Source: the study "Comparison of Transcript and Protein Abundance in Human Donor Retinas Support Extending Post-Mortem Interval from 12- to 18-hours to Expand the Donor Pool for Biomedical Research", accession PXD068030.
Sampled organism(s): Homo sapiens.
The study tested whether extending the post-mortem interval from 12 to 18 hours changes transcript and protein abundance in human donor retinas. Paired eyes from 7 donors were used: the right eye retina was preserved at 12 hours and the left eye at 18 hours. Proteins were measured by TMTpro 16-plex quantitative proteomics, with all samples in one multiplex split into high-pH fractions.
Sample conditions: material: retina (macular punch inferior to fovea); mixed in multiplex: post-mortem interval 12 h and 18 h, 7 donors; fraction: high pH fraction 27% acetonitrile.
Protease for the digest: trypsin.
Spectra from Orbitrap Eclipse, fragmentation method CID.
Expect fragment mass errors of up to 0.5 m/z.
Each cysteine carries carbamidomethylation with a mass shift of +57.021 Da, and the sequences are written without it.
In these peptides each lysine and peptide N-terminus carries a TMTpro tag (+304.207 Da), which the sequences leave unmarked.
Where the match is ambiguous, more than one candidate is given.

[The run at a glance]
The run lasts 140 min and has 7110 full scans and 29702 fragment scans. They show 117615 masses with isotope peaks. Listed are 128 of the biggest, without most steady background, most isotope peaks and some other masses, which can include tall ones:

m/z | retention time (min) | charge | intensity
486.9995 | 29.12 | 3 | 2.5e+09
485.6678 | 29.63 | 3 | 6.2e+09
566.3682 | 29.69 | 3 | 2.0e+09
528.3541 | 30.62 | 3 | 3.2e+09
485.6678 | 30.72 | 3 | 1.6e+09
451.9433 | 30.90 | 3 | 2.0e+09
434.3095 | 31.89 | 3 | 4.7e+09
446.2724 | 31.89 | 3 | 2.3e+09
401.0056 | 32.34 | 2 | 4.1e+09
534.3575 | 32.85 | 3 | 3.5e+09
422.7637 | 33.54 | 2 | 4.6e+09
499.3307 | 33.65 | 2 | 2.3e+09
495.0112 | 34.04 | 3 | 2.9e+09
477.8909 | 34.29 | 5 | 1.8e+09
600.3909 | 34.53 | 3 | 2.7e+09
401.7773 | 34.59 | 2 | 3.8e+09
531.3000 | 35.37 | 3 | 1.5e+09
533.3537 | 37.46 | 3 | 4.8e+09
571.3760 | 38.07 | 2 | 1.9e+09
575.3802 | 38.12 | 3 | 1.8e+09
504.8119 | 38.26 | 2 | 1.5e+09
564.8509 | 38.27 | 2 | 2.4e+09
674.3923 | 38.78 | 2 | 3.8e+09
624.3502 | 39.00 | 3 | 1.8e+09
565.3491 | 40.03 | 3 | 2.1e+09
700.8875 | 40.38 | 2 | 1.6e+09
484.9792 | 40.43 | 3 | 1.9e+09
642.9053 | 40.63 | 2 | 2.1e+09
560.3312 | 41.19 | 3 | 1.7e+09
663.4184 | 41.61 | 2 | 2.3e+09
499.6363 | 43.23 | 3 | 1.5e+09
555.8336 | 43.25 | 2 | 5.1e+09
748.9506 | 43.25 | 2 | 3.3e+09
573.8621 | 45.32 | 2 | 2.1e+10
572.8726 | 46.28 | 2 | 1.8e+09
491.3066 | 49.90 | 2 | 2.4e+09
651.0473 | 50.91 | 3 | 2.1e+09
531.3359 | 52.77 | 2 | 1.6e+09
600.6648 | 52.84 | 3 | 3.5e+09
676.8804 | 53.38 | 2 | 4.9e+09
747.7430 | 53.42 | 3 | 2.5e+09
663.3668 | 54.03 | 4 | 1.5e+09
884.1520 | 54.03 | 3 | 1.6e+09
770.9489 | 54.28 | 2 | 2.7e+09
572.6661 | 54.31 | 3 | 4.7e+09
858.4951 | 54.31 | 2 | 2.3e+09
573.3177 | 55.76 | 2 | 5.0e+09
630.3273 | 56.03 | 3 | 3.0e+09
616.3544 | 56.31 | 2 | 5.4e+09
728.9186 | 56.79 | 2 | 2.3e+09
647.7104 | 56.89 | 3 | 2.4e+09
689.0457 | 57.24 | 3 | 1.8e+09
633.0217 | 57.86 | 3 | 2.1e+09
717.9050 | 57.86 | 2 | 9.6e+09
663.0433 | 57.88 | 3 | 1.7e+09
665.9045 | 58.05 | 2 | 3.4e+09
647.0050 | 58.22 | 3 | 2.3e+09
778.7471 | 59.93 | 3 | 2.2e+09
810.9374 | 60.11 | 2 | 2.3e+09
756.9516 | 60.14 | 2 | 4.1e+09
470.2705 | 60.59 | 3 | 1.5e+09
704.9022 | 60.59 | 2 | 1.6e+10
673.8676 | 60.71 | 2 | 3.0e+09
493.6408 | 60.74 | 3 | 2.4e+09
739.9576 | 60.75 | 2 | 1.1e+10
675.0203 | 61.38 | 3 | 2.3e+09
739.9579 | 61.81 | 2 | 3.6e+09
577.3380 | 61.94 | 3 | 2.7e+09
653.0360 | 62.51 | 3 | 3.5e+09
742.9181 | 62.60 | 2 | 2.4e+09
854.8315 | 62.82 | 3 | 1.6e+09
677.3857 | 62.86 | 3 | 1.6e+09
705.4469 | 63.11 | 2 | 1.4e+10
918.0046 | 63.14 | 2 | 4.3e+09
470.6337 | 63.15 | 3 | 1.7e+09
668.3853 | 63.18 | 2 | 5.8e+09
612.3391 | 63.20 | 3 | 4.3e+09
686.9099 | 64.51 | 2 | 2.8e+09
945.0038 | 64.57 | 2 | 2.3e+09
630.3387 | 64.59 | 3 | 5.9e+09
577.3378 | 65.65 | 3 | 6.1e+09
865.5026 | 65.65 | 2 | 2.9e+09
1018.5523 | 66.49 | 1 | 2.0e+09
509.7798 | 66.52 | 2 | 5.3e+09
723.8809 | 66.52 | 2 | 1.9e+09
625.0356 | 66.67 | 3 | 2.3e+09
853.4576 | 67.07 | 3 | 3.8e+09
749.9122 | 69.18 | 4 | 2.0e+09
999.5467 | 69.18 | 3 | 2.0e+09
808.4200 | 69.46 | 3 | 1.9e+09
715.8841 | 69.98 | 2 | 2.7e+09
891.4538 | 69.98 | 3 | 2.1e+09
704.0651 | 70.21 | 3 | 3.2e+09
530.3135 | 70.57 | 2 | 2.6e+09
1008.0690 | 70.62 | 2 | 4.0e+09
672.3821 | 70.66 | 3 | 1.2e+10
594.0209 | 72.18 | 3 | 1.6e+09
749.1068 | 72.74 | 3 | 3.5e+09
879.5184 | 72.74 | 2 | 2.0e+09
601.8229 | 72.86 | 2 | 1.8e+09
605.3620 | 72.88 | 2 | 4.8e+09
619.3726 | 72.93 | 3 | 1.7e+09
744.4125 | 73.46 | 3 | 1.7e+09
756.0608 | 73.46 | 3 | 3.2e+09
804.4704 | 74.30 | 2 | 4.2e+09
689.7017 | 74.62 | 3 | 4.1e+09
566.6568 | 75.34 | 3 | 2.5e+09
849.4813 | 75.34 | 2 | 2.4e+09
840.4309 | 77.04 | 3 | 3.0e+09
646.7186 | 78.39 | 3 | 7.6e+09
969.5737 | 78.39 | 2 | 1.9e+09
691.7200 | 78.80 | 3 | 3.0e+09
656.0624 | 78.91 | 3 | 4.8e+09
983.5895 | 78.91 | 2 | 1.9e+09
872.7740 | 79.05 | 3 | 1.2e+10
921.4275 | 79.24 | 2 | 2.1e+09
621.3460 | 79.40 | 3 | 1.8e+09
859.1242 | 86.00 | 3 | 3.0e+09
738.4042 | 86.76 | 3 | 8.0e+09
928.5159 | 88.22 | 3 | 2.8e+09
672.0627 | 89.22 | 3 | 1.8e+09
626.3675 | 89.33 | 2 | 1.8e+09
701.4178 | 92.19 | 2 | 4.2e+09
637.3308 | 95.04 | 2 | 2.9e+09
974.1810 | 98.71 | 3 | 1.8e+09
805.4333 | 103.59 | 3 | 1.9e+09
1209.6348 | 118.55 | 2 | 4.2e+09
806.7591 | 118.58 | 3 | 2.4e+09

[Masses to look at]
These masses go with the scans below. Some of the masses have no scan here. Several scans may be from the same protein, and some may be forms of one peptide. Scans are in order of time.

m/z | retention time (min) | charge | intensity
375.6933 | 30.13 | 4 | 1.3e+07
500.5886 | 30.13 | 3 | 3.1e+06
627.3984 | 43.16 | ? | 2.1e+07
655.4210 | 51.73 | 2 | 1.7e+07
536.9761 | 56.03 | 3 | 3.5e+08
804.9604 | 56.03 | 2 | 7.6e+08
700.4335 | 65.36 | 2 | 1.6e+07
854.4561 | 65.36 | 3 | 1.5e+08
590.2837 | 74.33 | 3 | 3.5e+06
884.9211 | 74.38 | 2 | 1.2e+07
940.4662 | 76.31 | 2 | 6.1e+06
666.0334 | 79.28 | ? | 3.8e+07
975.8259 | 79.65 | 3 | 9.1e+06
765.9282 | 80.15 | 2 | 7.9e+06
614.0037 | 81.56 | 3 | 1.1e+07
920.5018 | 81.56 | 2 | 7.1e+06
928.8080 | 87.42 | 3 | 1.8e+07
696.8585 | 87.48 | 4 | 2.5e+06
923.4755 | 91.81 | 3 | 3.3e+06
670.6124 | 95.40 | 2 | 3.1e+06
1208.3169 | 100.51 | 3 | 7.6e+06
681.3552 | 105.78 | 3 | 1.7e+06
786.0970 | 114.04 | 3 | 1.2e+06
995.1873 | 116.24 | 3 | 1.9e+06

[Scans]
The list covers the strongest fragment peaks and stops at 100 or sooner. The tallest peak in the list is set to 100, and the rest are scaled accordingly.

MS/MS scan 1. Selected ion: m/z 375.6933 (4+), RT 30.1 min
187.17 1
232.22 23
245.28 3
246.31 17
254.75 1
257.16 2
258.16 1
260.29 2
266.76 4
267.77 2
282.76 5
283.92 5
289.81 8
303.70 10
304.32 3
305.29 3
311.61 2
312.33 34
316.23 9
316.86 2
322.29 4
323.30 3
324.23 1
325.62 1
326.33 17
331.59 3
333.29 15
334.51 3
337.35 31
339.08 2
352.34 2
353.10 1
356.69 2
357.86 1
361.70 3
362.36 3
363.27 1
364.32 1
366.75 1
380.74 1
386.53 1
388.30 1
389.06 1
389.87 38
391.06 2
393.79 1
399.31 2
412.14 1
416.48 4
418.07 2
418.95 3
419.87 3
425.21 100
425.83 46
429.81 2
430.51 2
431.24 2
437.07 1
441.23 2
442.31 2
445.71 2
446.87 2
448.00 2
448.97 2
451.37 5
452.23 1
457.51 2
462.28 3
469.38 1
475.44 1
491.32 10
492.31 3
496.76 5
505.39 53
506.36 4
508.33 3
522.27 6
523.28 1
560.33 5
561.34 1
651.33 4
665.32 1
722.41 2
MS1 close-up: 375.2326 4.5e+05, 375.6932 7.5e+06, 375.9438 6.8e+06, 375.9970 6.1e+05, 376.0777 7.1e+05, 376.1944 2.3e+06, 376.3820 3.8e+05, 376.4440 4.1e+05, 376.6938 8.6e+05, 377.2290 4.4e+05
Peptide call: WCALSHHER
Confidence: 0.99
Source protein: Serotransferrin (TF, P02787)
Assignments: y3 at 441.23, y5++ at 333.29, y6++ at 389.87, y7++ at 425.21, y8++ at 505.39, y8+++ at 337.35, b1 at 491.32, b1++ at 246.31, b2 at 651.33, b2++ at 326.33, b3 at 722.41, b1 M+1 at 492.31

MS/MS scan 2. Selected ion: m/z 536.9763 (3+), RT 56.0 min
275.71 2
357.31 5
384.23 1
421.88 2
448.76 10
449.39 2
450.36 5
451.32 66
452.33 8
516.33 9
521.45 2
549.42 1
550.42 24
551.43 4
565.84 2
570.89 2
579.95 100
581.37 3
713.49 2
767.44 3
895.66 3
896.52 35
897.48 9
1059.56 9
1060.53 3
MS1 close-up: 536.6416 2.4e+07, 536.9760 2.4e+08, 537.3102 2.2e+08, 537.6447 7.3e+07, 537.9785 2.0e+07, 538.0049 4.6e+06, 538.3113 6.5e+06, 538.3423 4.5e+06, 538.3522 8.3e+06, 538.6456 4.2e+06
Peptide call: YLGEEYVK
Confidence: 0.99
Source protein: Serotransferrin (TF, P02787)
Assignments: y1 at 451.32, y2 at 550.42, y2++ at 275.71, y3 at 713.49, y3++ at 357.31, b2 at 581.37, b4 at 767.44, b5 at 896.52, b5++ at 448.76, b6 at 1059.56, b7++ at 579.95, b6-H2O++ at 521.45, y1 M+1 at 452.33, y2 M+1 at 551.43, b5 M+1 at 897.48, b6 M+1 at 1060.53

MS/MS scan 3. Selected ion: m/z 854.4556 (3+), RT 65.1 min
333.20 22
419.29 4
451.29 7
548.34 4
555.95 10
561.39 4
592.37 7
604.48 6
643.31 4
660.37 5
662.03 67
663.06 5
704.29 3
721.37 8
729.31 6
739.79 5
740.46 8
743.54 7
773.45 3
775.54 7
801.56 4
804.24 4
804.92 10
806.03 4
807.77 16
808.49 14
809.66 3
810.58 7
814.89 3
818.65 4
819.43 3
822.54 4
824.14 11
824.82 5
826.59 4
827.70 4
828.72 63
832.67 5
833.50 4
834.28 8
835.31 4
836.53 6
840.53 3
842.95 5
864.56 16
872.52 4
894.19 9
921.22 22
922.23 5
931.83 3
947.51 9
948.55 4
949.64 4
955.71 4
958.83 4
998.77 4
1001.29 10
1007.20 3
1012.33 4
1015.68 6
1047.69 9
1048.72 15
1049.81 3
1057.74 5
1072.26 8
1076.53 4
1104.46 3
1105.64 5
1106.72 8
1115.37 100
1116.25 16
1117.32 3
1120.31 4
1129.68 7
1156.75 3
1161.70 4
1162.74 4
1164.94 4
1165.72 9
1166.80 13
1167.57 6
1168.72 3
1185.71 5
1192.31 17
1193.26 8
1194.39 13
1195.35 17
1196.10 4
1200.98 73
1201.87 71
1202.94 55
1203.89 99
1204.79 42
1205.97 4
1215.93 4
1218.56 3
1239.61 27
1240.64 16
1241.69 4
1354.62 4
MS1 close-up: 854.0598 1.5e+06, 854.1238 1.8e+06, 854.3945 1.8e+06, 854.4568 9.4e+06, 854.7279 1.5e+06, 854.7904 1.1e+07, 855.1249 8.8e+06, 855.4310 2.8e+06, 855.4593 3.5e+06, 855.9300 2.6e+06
Peptide call: NLNEKDYELLCLDGTR
Confidence: 0.99
Source protein: Serotransferrin (TF, P02787)
Assignments: y3 at 333.20, y5 at 561.39, y6 at 721.37, y7 at 834.28, y8 at 947.51, y9 at 1076.53, y10 at 1239.61, y11 at 1354.62, y12++ at 894.19, y14++ at 1015.68, b1 at 419.29, b4 at 775.54, b6++ at 662.03, b8++ at 807.77, b9++ at 864.56, b10++ at 921.22, b11++ at 1001.29, b13++ at 1115.37, b15++ at 1194.39, b12-H2O++ at 1048.72, y7 M+1 at 835.31, y8 M+1 at 948.55, y10 M+1 at 1240.64

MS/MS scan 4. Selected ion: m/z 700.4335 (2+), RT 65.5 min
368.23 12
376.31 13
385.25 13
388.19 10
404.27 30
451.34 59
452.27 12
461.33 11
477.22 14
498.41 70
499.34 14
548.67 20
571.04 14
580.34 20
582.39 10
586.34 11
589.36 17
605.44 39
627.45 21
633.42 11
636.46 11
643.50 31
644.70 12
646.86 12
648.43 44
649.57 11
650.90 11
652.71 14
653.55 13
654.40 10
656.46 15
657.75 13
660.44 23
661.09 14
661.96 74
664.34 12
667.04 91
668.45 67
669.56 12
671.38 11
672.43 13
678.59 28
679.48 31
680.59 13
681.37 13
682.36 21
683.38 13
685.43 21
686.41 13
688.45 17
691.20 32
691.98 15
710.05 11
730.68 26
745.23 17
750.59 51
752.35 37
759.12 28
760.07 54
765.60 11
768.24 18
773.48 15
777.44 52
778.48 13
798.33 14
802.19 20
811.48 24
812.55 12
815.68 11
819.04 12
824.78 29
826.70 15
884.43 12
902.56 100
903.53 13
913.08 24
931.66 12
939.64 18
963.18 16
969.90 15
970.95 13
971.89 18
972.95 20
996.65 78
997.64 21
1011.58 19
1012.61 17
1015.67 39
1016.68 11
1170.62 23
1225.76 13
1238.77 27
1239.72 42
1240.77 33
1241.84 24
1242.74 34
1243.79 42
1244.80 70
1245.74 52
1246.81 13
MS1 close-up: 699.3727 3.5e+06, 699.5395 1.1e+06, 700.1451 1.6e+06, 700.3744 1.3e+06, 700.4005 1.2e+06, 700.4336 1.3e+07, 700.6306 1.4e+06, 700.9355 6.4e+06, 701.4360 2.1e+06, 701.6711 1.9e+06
Peptide call: VGQALELPLR
Confidence: 0.99
Source protein: Nuclear pore membrane glycoprotein 210 (NUP210, Q8TEM1)
Assignments: y3 at 385.25, y4 at 498.41, y5 at 627.45, y7 at 811.48, y8 at 939.64, y9 at 996.65, b1 at 404.27, b2 at 461.33, b3 at 589.36, b4 at 660.44, b5 at 773.48, b6 at 902.56, b7 at 1015.67, b9 at 1225.76, b4-NH3 at 643.50, a1 at 376.31, prec-H2O++ at 691.20, y4 M+1 at 499.34, y7 M+1 at 812.55, b6 M+1 at 903.53, b7 M+1 at 1016.68

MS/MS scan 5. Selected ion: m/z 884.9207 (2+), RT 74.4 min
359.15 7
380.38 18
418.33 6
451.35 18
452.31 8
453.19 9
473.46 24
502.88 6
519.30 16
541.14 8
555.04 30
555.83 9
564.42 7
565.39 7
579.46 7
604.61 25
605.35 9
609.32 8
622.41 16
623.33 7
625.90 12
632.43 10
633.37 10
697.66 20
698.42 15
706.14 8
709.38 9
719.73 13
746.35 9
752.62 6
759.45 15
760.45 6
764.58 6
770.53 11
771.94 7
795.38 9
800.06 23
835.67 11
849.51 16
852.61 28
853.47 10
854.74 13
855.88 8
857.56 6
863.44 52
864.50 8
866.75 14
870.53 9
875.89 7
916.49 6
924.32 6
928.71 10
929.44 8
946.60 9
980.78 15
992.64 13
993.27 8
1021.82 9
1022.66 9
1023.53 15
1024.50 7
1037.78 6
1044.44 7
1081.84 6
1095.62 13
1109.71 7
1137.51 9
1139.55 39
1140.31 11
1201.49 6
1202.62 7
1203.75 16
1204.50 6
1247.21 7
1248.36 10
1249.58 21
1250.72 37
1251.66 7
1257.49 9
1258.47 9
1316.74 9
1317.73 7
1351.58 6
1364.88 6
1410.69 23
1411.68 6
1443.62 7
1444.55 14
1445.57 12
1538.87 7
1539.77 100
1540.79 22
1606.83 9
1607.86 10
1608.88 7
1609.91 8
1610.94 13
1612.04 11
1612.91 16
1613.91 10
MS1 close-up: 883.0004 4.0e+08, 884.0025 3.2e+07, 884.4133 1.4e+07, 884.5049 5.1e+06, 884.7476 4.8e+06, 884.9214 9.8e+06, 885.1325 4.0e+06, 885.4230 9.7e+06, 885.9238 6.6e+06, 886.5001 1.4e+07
Peptide call: LCMGSGLNLCEPN
Confidence: 0.99
Source protein: Serotransferrin (TF, P02787)
Assignments: y3 at 359.15, y4 at 519.30, y5 at 632.43, y6 at 746.35, y8 at 916.49, y12 at 1351.58, b1 at 418.33, b3 at 709.38, b5 at 853.47, b7 at 1023.53, b8 at 1137.51, b9 at 1250.72, b10 at 1410.69, b11 at 1539.77, a8 at 1109.71, prec-H2O++ at 875.89, b7 M+1 at 1024.50, b9 M+1 at 1251.66, b10 M+1 at 1411.68, b11 M+1 at 1540.79

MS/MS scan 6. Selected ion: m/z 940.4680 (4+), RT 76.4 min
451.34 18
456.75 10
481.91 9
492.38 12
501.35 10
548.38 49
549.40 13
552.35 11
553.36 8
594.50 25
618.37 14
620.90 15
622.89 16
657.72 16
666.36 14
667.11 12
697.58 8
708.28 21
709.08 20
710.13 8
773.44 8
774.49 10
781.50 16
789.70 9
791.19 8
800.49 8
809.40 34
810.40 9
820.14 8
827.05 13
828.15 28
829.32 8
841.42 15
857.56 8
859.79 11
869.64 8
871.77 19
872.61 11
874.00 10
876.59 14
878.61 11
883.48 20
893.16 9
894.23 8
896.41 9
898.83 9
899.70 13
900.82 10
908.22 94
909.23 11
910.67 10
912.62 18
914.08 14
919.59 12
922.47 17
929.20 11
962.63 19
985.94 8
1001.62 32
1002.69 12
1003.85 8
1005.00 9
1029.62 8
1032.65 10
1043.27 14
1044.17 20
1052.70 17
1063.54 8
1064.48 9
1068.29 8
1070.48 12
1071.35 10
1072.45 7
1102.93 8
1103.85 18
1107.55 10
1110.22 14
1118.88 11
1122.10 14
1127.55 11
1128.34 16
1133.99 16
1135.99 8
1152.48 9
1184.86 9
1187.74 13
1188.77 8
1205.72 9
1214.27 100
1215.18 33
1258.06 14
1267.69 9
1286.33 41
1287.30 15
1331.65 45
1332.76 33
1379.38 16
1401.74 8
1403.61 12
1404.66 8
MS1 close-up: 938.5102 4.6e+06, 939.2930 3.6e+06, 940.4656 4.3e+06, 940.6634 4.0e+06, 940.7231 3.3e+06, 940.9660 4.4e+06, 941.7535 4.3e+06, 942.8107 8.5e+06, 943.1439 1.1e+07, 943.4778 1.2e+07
Peptide call: LSLPNTAWGSPSPEAAGYPGAGAEDEQQQLAANR via the M+1 peak
Confidence: 0.90
Source protein: Protein MTSS 2 (MTSS2, Q765P7)
Assignments: y7 at 800.49, y22++ at 1122.10, y24++ at 1214.27, y26++ at 1286.33, y27++ at 1379.38, b3 at 618.37, b7 at 1001.62, b8 at 1187.74, b10 at 1331.65, b18++ at 1052.70, b4-H2O at 697.58, b7 M+1 at 1002.69, b8 M+1 at 1188.77, b10 M+1 at 1332.76

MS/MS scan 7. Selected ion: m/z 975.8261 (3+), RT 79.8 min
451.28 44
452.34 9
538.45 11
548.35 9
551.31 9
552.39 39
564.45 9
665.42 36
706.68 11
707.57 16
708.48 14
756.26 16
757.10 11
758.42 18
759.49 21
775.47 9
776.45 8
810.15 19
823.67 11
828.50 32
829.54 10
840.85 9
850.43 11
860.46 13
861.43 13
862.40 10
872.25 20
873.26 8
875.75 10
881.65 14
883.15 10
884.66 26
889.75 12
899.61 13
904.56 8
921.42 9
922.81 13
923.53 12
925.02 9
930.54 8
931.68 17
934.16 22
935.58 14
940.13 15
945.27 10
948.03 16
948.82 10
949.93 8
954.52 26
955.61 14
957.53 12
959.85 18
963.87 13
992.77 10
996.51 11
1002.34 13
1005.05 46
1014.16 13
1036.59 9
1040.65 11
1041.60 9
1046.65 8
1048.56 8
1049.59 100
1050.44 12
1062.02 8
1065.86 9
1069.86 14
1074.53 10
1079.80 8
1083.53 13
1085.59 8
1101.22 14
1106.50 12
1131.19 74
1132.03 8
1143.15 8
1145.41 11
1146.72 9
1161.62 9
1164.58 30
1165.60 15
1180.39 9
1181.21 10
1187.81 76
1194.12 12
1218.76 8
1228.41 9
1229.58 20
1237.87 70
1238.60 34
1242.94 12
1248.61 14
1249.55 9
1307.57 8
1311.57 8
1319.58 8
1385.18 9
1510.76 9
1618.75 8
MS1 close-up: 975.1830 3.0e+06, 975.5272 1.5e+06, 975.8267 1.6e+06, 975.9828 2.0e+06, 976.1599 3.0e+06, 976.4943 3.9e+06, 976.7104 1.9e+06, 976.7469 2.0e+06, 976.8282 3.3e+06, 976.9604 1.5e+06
Peptide call: NISCAAQDPEDLCTFAYITK
Confidence: 0.99
Source protein: Ankyrin repeat and SAM domain-containing protein 1A (ANKS1A, Q92625)
Assignments: y1 at 451.28, y2 at 552.39, y3 at 665.42, y4 at 828.50, y5 at 899.61, y6 at 1046.65, y8 at 1307.57, y12++ at 881.65, y16++ at 1074.53, b5 at 850.43, b6 at 921.42, b8 at 1164.58, b12 at 1618.75, b12++ at 810.15, b15++ at 1014.16, b17++ at 1131.19, b18++ at 1187.81, b19++ at 1237.87, b15-H2O++ at 1005.05, b16++ or b7 at 1049.59, y1 M+1 at 452.34, y4 M+1 at 829.54, b8 M+1 at 1165.60

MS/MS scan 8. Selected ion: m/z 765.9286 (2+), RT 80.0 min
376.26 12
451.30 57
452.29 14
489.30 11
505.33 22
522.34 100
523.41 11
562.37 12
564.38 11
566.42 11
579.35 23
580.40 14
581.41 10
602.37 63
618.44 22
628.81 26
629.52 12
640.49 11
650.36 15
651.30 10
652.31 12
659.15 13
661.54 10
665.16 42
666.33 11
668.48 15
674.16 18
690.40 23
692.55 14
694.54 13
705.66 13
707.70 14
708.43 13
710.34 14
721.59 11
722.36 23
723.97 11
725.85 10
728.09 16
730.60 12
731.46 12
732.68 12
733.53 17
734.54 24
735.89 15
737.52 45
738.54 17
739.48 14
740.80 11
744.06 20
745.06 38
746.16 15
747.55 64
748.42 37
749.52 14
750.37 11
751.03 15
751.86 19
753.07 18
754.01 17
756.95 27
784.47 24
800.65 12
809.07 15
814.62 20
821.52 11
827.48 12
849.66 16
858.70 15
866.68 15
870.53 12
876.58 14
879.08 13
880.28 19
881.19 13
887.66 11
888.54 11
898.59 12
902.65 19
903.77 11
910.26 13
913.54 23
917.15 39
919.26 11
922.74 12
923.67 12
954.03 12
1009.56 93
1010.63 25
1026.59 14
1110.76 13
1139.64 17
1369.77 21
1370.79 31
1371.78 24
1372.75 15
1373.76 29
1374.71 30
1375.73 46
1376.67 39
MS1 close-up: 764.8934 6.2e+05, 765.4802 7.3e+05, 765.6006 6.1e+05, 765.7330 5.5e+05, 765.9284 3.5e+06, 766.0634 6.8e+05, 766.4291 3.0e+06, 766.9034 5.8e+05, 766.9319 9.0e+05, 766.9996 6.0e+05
Peptide call: SLIEFDTFVR
Confidence: 0.99
Source protein: 2-hydroxyacyl-CoA lyase 2 (ILVBL, A1L0T0)
Assignments: y4 at 522.34, y6 at 784.47, y7 at 913.54, y8 at 1026.59, y9 at 1139.64, b3 at 618.44, b4 at 747.55, b6 at 1009.56, b5-H2O at 876.58, b2 or y4-NH3 at 505.33, prec-H2O++ at 756.95, y4 M+1 at 523.41, b4 M+1 at 748.42, b6 M+1 at 1010.63

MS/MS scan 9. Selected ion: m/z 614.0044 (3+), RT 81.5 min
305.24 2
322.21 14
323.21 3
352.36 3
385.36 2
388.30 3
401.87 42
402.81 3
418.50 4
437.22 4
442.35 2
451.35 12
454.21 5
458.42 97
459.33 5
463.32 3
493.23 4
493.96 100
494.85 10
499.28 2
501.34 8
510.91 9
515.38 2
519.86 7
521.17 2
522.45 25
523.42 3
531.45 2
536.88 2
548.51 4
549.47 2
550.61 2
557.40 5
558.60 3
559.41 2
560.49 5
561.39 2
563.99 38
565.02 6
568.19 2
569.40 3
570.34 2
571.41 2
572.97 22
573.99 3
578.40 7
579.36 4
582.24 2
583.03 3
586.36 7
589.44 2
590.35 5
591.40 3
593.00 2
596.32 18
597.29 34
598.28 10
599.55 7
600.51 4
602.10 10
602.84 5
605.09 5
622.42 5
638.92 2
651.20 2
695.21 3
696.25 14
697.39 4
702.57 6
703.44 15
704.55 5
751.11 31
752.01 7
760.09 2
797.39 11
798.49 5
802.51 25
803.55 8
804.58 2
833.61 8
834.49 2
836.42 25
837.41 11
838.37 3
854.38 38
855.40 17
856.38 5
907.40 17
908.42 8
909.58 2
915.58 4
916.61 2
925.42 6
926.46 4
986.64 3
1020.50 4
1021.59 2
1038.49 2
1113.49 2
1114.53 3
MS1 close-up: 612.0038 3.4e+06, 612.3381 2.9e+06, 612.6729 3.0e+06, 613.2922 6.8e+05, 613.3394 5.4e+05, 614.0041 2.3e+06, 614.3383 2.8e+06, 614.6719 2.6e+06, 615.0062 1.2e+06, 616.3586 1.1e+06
Peptide call: ADVIVLAGTVCDFR
Confidence: 0.99
Source protein: 2-hydroxyacyl-CoA lyase 2 (ILVBL, A1L0T0)
Assignments: y2 at 322.21, y3 at 437.22, y4 at 597.29, y5 at 696.25, y6 at 797.39, y7 at 854.38, y8 at 925.42, y9 at 1038.49, y9++ at 519.86, b3 at 590.35, b4 at 703.44, b5 at 802.51, b5++ at 401.87, b6 at 915.58, b6++ at 458.42, b7 at 986.64, b7++ at 493.96, b8++ at 522.45, b9++ at 572.97, y7-H2O at 836.42, y8-H2O at 907.40, y9-H2O++ at 510.91, b9-H2O++ at 563.99, b12-H2O++ at 751.11, y4 M+1 at 598.28, y5 M+1 at 697.39, b4 M+1 at 704.55, y6 M+1 at 798.49, b5 M+1 at 803.55, y7-H2O M+1 at 837.41, y7 M+1 at 855.40, y8-H2O M+1 at 908.42, b6 M+1 at 916.61, y8 M+1 at 926.46

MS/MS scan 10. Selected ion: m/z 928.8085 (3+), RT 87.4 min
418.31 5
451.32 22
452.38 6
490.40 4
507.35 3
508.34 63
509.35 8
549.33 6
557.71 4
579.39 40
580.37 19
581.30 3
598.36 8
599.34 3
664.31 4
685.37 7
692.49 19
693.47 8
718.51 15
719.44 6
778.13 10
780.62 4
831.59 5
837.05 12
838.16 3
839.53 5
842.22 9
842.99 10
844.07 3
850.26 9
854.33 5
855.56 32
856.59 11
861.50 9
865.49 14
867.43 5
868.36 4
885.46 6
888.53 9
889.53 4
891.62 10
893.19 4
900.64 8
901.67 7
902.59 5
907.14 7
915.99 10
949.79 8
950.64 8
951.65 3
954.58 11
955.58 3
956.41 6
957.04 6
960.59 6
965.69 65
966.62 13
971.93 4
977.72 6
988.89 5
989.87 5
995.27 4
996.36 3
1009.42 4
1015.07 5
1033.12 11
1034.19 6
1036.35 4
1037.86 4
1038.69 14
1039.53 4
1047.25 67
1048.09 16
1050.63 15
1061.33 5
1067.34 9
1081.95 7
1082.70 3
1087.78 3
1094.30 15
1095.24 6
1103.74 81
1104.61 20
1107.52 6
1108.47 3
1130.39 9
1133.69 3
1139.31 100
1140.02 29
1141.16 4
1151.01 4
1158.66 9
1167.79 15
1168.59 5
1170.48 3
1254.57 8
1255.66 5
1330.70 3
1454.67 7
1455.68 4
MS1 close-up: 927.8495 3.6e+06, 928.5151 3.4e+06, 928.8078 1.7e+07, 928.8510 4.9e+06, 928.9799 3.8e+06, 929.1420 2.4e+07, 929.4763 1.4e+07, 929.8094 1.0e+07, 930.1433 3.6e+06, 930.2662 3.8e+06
Peptide call: IMN[Deamidated]GEADAM[Oxidation]SLDGGFVYIAGK
Confidence: 0.95
Source protein: Serotransferrin (TF, P02787)
Assignments: y1 at 451.32, y2 at 508.34, y3 at 579.39, y4 at 692.49, y5 at 855.56, y6 at 954.58, y8 at 1158.66, y10 at 1330.70, y13++ at 839.53, b1 at 418.31, b2 at 549.33, b3 at 664.31, b8 at 1107.52, b9 at 1254.57, b11 at 1454.67, b14++ at 842.22, b15++ at 915.99, b16++ at 965.69, b17++ at 1047.25, b18++ at 1103.74, b19++ at 1139.31, b20++ at 1167.79, y1 M+1 at 452.38, y2 M+1 at 509.35, y3 M+1 at 580.37, y4 M+1 at 693.47, y5 M+1 at 856.59, y6 M+1 at 955.58, b8 M+1 at 1108.47, b9 M+1 at 1255.66, b11 M+1 at 1455.68

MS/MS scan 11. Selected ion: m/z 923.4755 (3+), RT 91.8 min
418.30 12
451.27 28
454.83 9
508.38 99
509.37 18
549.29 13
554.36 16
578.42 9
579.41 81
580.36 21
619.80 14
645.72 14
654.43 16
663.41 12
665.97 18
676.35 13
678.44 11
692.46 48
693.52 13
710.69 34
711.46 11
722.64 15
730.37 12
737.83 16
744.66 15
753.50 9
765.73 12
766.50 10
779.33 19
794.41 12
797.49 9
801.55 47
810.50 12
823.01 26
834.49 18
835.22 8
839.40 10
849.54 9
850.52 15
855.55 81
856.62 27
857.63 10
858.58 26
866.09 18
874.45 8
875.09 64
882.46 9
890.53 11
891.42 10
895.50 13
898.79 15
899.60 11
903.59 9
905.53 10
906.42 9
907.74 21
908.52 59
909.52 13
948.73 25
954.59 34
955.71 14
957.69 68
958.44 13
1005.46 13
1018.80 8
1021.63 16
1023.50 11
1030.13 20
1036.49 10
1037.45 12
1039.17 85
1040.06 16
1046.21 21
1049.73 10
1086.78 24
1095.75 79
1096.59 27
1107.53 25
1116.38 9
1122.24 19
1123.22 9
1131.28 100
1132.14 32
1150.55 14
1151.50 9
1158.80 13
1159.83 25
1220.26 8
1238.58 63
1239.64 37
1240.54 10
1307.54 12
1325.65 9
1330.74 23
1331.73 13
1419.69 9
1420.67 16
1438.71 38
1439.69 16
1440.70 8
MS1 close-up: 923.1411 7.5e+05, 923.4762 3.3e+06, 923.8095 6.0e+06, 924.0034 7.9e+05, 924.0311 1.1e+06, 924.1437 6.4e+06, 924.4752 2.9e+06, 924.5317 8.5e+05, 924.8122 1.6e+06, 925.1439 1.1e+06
Relative to scan 10, the neutral mass is about 16.00 Da lighter. Recurring here: that scan's y1, y2, y3, y4, y5, y6, y8 and y10. Moved by the same mass, divided by the ion's charge: scan 10's b9 to 1238.58, b11 to 1438.71, b14++ to 834.49, b16++ to 957.69, b17++ to 1039.17.
Peptide call: IMN[Deamidated]GEADAMSLDGGFVYIAGK
Confidence: 0.90
Source protein: Serotransferrin (TF, P02787)
Assignments: y1 at 451.27, y2 at 508.38, y3 at 579.41, y4 at 692.46, y5 at 855.55, y6 at 954.59, y8 at 1158.80, y10 at 1330.74, y10++ at 665.97, y11++ at 722.64, b1 at 418.30, b2 at 549.29, b5 at 850.52, b7 at 1036.49, b8 at 1107.53, b9 at 1238.58, b10 at 1325.65, b10++ at 663.41, b11 at 1438.71, b14++ at 834.49, b16++ at 957.69, b17++ at 1039.17, b18++ at 1095.75, b19++ at 1131.28, b20++ at 1159.83, b11-H2O at 1420.67, y2 M+1 at 509.37, y3 M+1 at 580.36, y4 M+1 at 693.52, y5 M+1 at 856.62, y6 M+1 at 955.71, b9 M+1 at 1239.64, y10 M+1 at 1331.73, b11 M+1 at 1439.69

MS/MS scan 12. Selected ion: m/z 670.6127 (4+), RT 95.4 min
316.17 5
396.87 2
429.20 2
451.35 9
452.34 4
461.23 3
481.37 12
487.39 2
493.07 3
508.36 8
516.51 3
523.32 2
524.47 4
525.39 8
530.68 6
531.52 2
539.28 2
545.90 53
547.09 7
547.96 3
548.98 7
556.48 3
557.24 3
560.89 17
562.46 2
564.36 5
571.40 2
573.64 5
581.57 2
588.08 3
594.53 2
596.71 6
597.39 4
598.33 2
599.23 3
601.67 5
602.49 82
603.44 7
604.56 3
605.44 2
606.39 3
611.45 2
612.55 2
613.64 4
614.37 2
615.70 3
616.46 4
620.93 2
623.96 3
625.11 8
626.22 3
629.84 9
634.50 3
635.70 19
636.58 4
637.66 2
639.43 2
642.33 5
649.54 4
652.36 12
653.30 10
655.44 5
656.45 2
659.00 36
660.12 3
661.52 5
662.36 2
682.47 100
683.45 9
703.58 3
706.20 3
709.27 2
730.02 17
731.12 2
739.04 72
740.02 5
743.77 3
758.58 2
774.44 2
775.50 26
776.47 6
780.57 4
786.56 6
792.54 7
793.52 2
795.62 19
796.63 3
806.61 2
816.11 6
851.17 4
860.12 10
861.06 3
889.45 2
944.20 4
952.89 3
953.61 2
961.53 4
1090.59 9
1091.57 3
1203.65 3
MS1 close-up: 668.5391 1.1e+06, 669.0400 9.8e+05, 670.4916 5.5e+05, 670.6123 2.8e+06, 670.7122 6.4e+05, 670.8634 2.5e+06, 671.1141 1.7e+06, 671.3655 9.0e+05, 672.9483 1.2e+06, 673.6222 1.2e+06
Peptide call: EDLIWELLN[Deamidated]QAQEHFGK
Confidence: 0.80
Lower-ranked matches: EDLIWELLNQ[Deamidated]AQEHFGK, 0.20
These differ only in where the modification sits.
Source protein: Serotransferrin (TF, P02787)
Assignments (best match): y1 at 451.35, y2 at 508.36, y3 at 655.44, y4 at 792.54, y6++ at 525.39, y7++ at 560.89, y9++ at 682.47, y10++ at 739.04, y11++ at 795.62, y12++ at 860.12, y13+++ at 635.70, b4 at 775.50, b5 at 961.53, b5++ at 481.37, b6 at 1090.59, b6++ at 545.90, b7 at 1203.65, b7++ at 602.49, b8++ at 659.00, y4-H2O at 774.44, y10-H2O++ at 730.02, y3 M+1 at 656.45, b4 M+1 at 776.47, y4 M+1 at 793.52, b6 M+1 at 1091.57

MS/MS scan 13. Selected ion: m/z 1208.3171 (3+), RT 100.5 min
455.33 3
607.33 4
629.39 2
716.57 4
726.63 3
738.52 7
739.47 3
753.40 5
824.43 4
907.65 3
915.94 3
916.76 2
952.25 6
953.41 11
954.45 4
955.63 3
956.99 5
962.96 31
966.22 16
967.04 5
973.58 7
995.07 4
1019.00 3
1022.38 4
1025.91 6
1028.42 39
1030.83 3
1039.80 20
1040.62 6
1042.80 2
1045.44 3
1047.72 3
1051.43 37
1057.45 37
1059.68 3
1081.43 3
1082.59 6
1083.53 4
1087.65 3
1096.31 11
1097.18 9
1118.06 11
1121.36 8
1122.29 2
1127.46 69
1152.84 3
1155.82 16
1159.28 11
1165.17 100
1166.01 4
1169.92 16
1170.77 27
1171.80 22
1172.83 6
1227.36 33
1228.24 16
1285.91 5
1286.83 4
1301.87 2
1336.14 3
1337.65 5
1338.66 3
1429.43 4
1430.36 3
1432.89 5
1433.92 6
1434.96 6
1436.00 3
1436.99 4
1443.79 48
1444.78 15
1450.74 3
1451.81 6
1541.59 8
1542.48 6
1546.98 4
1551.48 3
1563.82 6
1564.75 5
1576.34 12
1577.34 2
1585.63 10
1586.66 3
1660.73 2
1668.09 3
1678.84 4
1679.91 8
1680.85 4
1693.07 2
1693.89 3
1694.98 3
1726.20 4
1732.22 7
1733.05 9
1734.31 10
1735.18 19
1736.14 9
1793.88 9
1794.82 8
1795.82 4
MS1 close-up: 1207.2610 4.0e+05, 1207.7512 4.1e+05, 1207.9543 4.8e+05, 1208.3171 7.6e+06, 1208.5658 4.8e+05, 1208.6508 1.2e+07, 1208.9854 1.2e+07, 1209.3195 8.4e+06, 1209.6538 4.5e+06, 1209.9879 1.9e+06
Peptide call: LSFSMQSSLELNGMTGADVADVPPPLPLK
Confidence: 0.25
Source protein: Dedicator of cytokinesis protein 1 (DOCK1, Q14185), if the peptide is right
Assignments: y8 at 1165.17, y14 at 1693.07, y15 at 1793.88, y16++ at 962.96, y20++ at 1169.92, b15++ at 966.22, b18++ at 1087.65, y7-H2O at 1047.72, y11-NH3 at 1432.89, y12-H2O at 1546.98, y18-H2O++ at 1039.80, y19-H2O++ at 1096.31, y8 M+1 at 1166.01, y14 M+1 at 1693.89, y15 M+1 at 1794.82

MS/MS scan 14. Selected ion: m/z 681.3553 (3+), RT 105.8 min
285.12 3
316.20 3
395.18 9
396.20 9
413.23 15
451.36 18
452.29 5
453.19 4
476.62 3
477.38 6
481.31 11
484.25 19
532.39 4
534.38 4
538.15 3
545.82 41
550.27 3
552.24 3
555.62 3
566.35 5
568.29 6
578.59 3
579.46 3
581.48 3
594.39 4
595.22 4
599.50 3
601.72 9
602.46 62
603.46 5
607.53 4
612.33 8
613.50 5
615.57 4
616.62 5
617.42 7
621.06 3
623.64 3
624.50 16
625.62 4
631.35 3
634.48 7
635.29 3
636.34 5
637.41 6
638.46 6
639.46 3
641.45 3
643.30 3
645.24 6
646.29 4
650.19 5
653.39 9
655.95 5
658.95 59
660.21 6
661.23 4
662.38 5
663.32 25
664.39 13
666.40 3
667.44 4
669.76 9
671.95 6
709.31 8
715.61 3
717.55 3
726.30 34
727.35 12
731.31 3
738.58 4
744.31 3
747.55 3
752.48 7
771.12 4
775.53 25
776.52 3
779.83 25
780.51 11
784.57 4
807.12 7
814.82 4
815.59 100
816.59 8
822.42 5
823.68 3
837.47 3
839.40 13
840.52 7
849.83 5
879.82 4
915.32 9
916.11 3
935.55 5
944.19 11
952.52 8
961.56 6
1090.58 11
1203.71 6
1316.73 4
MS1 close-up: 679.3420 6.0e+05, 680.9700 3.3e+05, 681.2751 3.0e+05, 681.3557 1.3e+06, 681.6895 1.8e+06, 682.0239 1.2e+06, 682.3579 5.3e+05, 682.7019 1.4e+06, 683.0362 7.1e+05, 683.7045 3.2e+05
Peptide call: EDLIWELLNQAQEH
Confidence: 0.99
Source protein: Serotransferrin (TF, P02787)
Assignments: y2 at 285.12, y3 at 413.23, y4 at 484.25, y5 at 612.33, y6 at 726.30, y7 at 839.40, y8 at 952.52, b3 at 662.38, b4 at 775.53, b5 at 961.56, b5++ at 481.31, b6 at 1090.58, b6++ at 545.82, b7 at 1203.71, b7++ at 602.46, b8 at 1316.73, b8++ at 658.95, b10++ at 779.83, b11++ at 815.59, b13++ at 944.19, y3-H2O at 395.18, y6-NH3 at 709.31, y6 M+1 at 727.35, b4 M+1 at 776.52, y7 M+1 at 840.52

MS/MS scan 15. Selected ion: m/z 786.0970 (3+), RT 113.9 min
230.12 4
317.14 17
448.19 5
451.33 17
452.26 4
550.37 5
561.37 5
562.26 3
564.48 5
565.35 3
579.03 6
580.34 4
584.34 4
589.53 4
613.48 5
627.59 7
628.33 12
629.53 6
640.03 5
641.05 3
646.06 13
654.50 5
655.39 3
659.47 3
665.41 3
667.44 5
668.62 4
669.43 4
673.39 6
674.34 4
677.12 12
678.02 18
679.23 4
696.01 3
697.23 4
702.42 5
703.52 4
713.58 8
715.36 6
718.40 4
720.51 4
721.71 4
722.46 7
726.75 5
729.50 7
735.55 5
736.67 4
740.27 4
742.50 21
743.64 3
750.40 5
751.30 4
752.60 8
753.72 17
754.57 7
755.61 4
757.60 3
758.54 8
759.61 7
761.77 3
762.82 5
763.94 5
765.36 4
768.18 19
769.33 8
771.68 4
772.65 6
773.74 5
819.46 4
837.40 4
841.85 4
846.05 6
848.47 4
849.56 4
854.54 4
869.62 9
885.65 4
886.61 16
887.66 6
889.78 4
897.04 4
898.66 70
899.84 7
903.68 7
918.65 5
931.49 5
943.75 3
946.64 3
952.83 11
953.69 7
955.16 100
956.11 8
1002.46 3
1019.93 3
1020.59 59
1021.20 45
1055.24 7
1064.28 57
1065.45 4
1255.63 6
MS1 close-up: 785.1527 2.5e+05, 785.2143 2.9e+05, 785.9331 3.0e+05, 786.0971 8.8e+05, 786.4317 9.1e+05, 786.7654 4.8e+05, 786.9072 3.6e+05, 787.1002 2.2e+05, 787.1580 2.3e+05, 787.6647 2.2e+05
Peptide call: LQLLNPEIEAEQILMSPN
Confidence: 0.90
Source protein: Nuclear pore membrane glycoprotein 210 (NUP210, Q8TEM1)
Assignments: y2 at 230.12, y3 at 317.14, y4 at 448.19, y5 at 561.37, y8 at 931.49, y9 at 1002.46, b3 at 659.47, b4 at 772.65, b5 at 886.61, b9++ at 678.02, b13++ at 898.66, b14++ at 955.16, b15++ at 1020.59, b16++ at 1064.28, b5-NH3 at 869.62, b5 M+1 at 887.66

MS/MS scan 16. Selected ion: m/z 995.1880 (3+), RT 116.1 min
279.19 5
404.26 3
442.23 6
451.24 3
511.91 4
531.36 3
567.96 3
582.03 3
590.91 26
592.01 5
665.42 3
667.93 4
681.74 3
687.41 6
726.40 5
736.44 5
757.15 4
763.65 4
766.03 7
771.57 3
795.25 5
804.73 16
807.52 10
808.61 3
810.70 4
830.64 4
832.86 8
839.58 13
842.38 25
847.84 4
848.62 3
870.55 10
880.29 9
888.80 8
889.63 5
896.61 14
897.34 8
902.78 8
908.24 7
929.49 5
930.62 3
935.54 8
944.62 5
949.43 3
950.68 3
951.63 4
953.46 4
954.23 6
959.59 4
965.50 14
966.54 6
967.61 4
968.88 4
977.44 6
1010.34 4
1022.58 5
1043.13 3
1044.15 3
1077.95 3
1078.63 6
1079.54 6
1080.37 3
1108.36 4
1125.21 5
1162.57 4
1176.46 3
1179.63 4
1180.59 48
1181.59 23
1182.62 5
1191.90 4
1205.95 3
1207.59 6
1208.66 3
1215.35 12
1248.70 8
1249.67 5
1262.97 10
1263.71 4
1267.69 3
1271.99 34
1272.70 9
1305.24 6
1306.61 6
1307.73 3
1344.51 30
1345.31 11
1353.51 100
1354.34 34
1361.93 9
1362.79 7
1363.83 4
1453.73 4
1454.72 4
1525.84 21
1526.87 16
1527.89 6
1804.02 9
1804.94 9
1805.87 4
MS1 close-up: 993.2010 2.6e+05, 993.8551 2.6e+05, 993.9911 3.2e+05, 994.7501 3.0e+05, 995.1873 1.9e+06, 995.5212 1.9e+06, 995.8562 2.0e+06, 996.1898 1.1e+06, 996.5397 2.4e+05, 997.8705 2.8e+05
Peptide call: AAM[Oxidation]AAAQSGTPGPVFVELPVDVLYPY
Confidence: 0.90
Source protein: 2-hydroxyacyl-CoA lyase 2 (ILVBL, A1L0T0)
Assignments: y2 at 279.19, y3 at 442.23, y8 at 965.50, y9 at 1078.63, y10 at 1207.59, y12 at 1453.73, y16 at 1804.02, b4 at 665.42, b5 at 736.44, b6 at 807.52, b7 at 935.54, b8 at 1022.58, b10 at 1180.59, b10++ at 590.91, b14++ at 766.03, b15++ at 839.58, b20++ at 1108.36, b22++ at 1215.35, b23++ at 1271.99, b24++ at 1353.51, b10-H2O at 1162.57, b16-H2O++ at 880.29, b23-H2O++ at 1262.97, b24-H2O++ at 1344.51, b6 M+1 at 808.61, y8 M+1 at 966.54, b10 M+1 at 1181.59, y10 M+1 at 1208.66, y12 M+1 at 1454.72, y16 M+1 at 1804.94

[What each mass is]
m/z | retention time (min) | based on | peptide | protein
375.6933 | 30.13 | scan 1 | WCALSHHER | TF
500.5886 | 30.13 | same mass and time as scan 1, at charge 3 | WCALSHHER | TF
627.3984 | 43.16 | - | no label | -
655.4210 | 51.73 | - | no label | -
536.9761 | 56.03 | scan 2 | YLGEEYVK | TF
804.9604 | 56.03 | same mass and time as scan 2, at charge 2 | YLGEEYVK | TF
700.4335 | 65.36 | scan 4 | VGQALELPLR | NUP210
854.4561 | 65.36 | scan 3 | NLNEKDYELLCLDGTR | TF
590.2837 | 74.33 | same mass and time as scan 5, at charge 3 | LCMGSGLNLCEPN | TF
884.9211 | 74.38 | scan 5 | LCMGSGLNLCEPN | TF
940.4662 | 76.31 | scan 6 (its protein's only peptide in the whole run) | LSLPNTAWGSPSPEAAGYPGAGAEDEQQQLAANR via the M+1 peak | MTSS2 (rests on one peptide)
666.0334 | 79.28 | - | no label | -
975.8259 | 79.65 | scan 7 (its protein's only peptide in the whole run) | NISCAAQDPEDLCTFAYITK | ANKS1A (rests on one peptide)
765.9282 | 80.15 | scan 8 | SLIEFDTFVR | ILVBL
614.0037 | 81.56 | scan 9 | ADVIVLAGTVCDFR | ILVBL
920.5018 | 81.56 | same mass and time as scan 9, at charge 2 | ADVIVLAGTVCDFR | ILVBL
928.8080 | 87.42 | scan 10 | IMN[Deamidated]GEADAM[Oxidation]SLDGGFVYIAGK | TF
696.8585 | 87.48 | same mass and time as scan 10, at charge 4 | IMN[Deamidated]GEADAM[Oxidation]SLDGGFVYIAGK | TF
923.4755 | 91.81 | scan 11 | IMN[Deamidated]GEADAMSLDGGFVYIAGK | TF
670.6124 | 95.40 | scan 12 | EDLIWELLN[Deamidated]QAQEHFGK (site uncertain) | TF
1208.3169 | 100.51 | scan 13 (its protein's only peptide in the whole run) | LSFSMQSSLELNGMTGADVADVPPPLPLK (only a guess) | DOCK1, if the peptide is right (rests on one peptide)
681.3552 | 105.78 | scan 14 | EDLIWELLNQAQEH | TF
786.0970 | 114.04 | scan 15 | LQLLNPEIEAEQILMSPN | NUP210
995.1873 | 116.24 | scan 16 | AAM[Oxidation]AAAQSGTPGPVFVELPVDVLYPY | ILVBL

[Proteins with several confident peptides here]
- Scans 1, 2, 3, 5, 10, 11, 12 and 14: 7 peptides of Serotransferrin (TF, P02787). These scans cover residues 279-295, 363-371, 400-420, 516-528, 572-587 and 669-676 of its 698 residues.
- Scans 4 and 15: 2 peptides of Nuclear pore membrane glycoprotein 210 (NUP210, Q8TEM1). These scans cover residues 549-558 and 1286-1303 of its 1887 residues.
- Scans 8, 9 and 16: 3 peptides of 2-hydroxyacyl-CoA lyase 2 (ILVBL, A1L0T0). These scans cover residues 191-216, 344-357 and 527-536 of its 632 residues.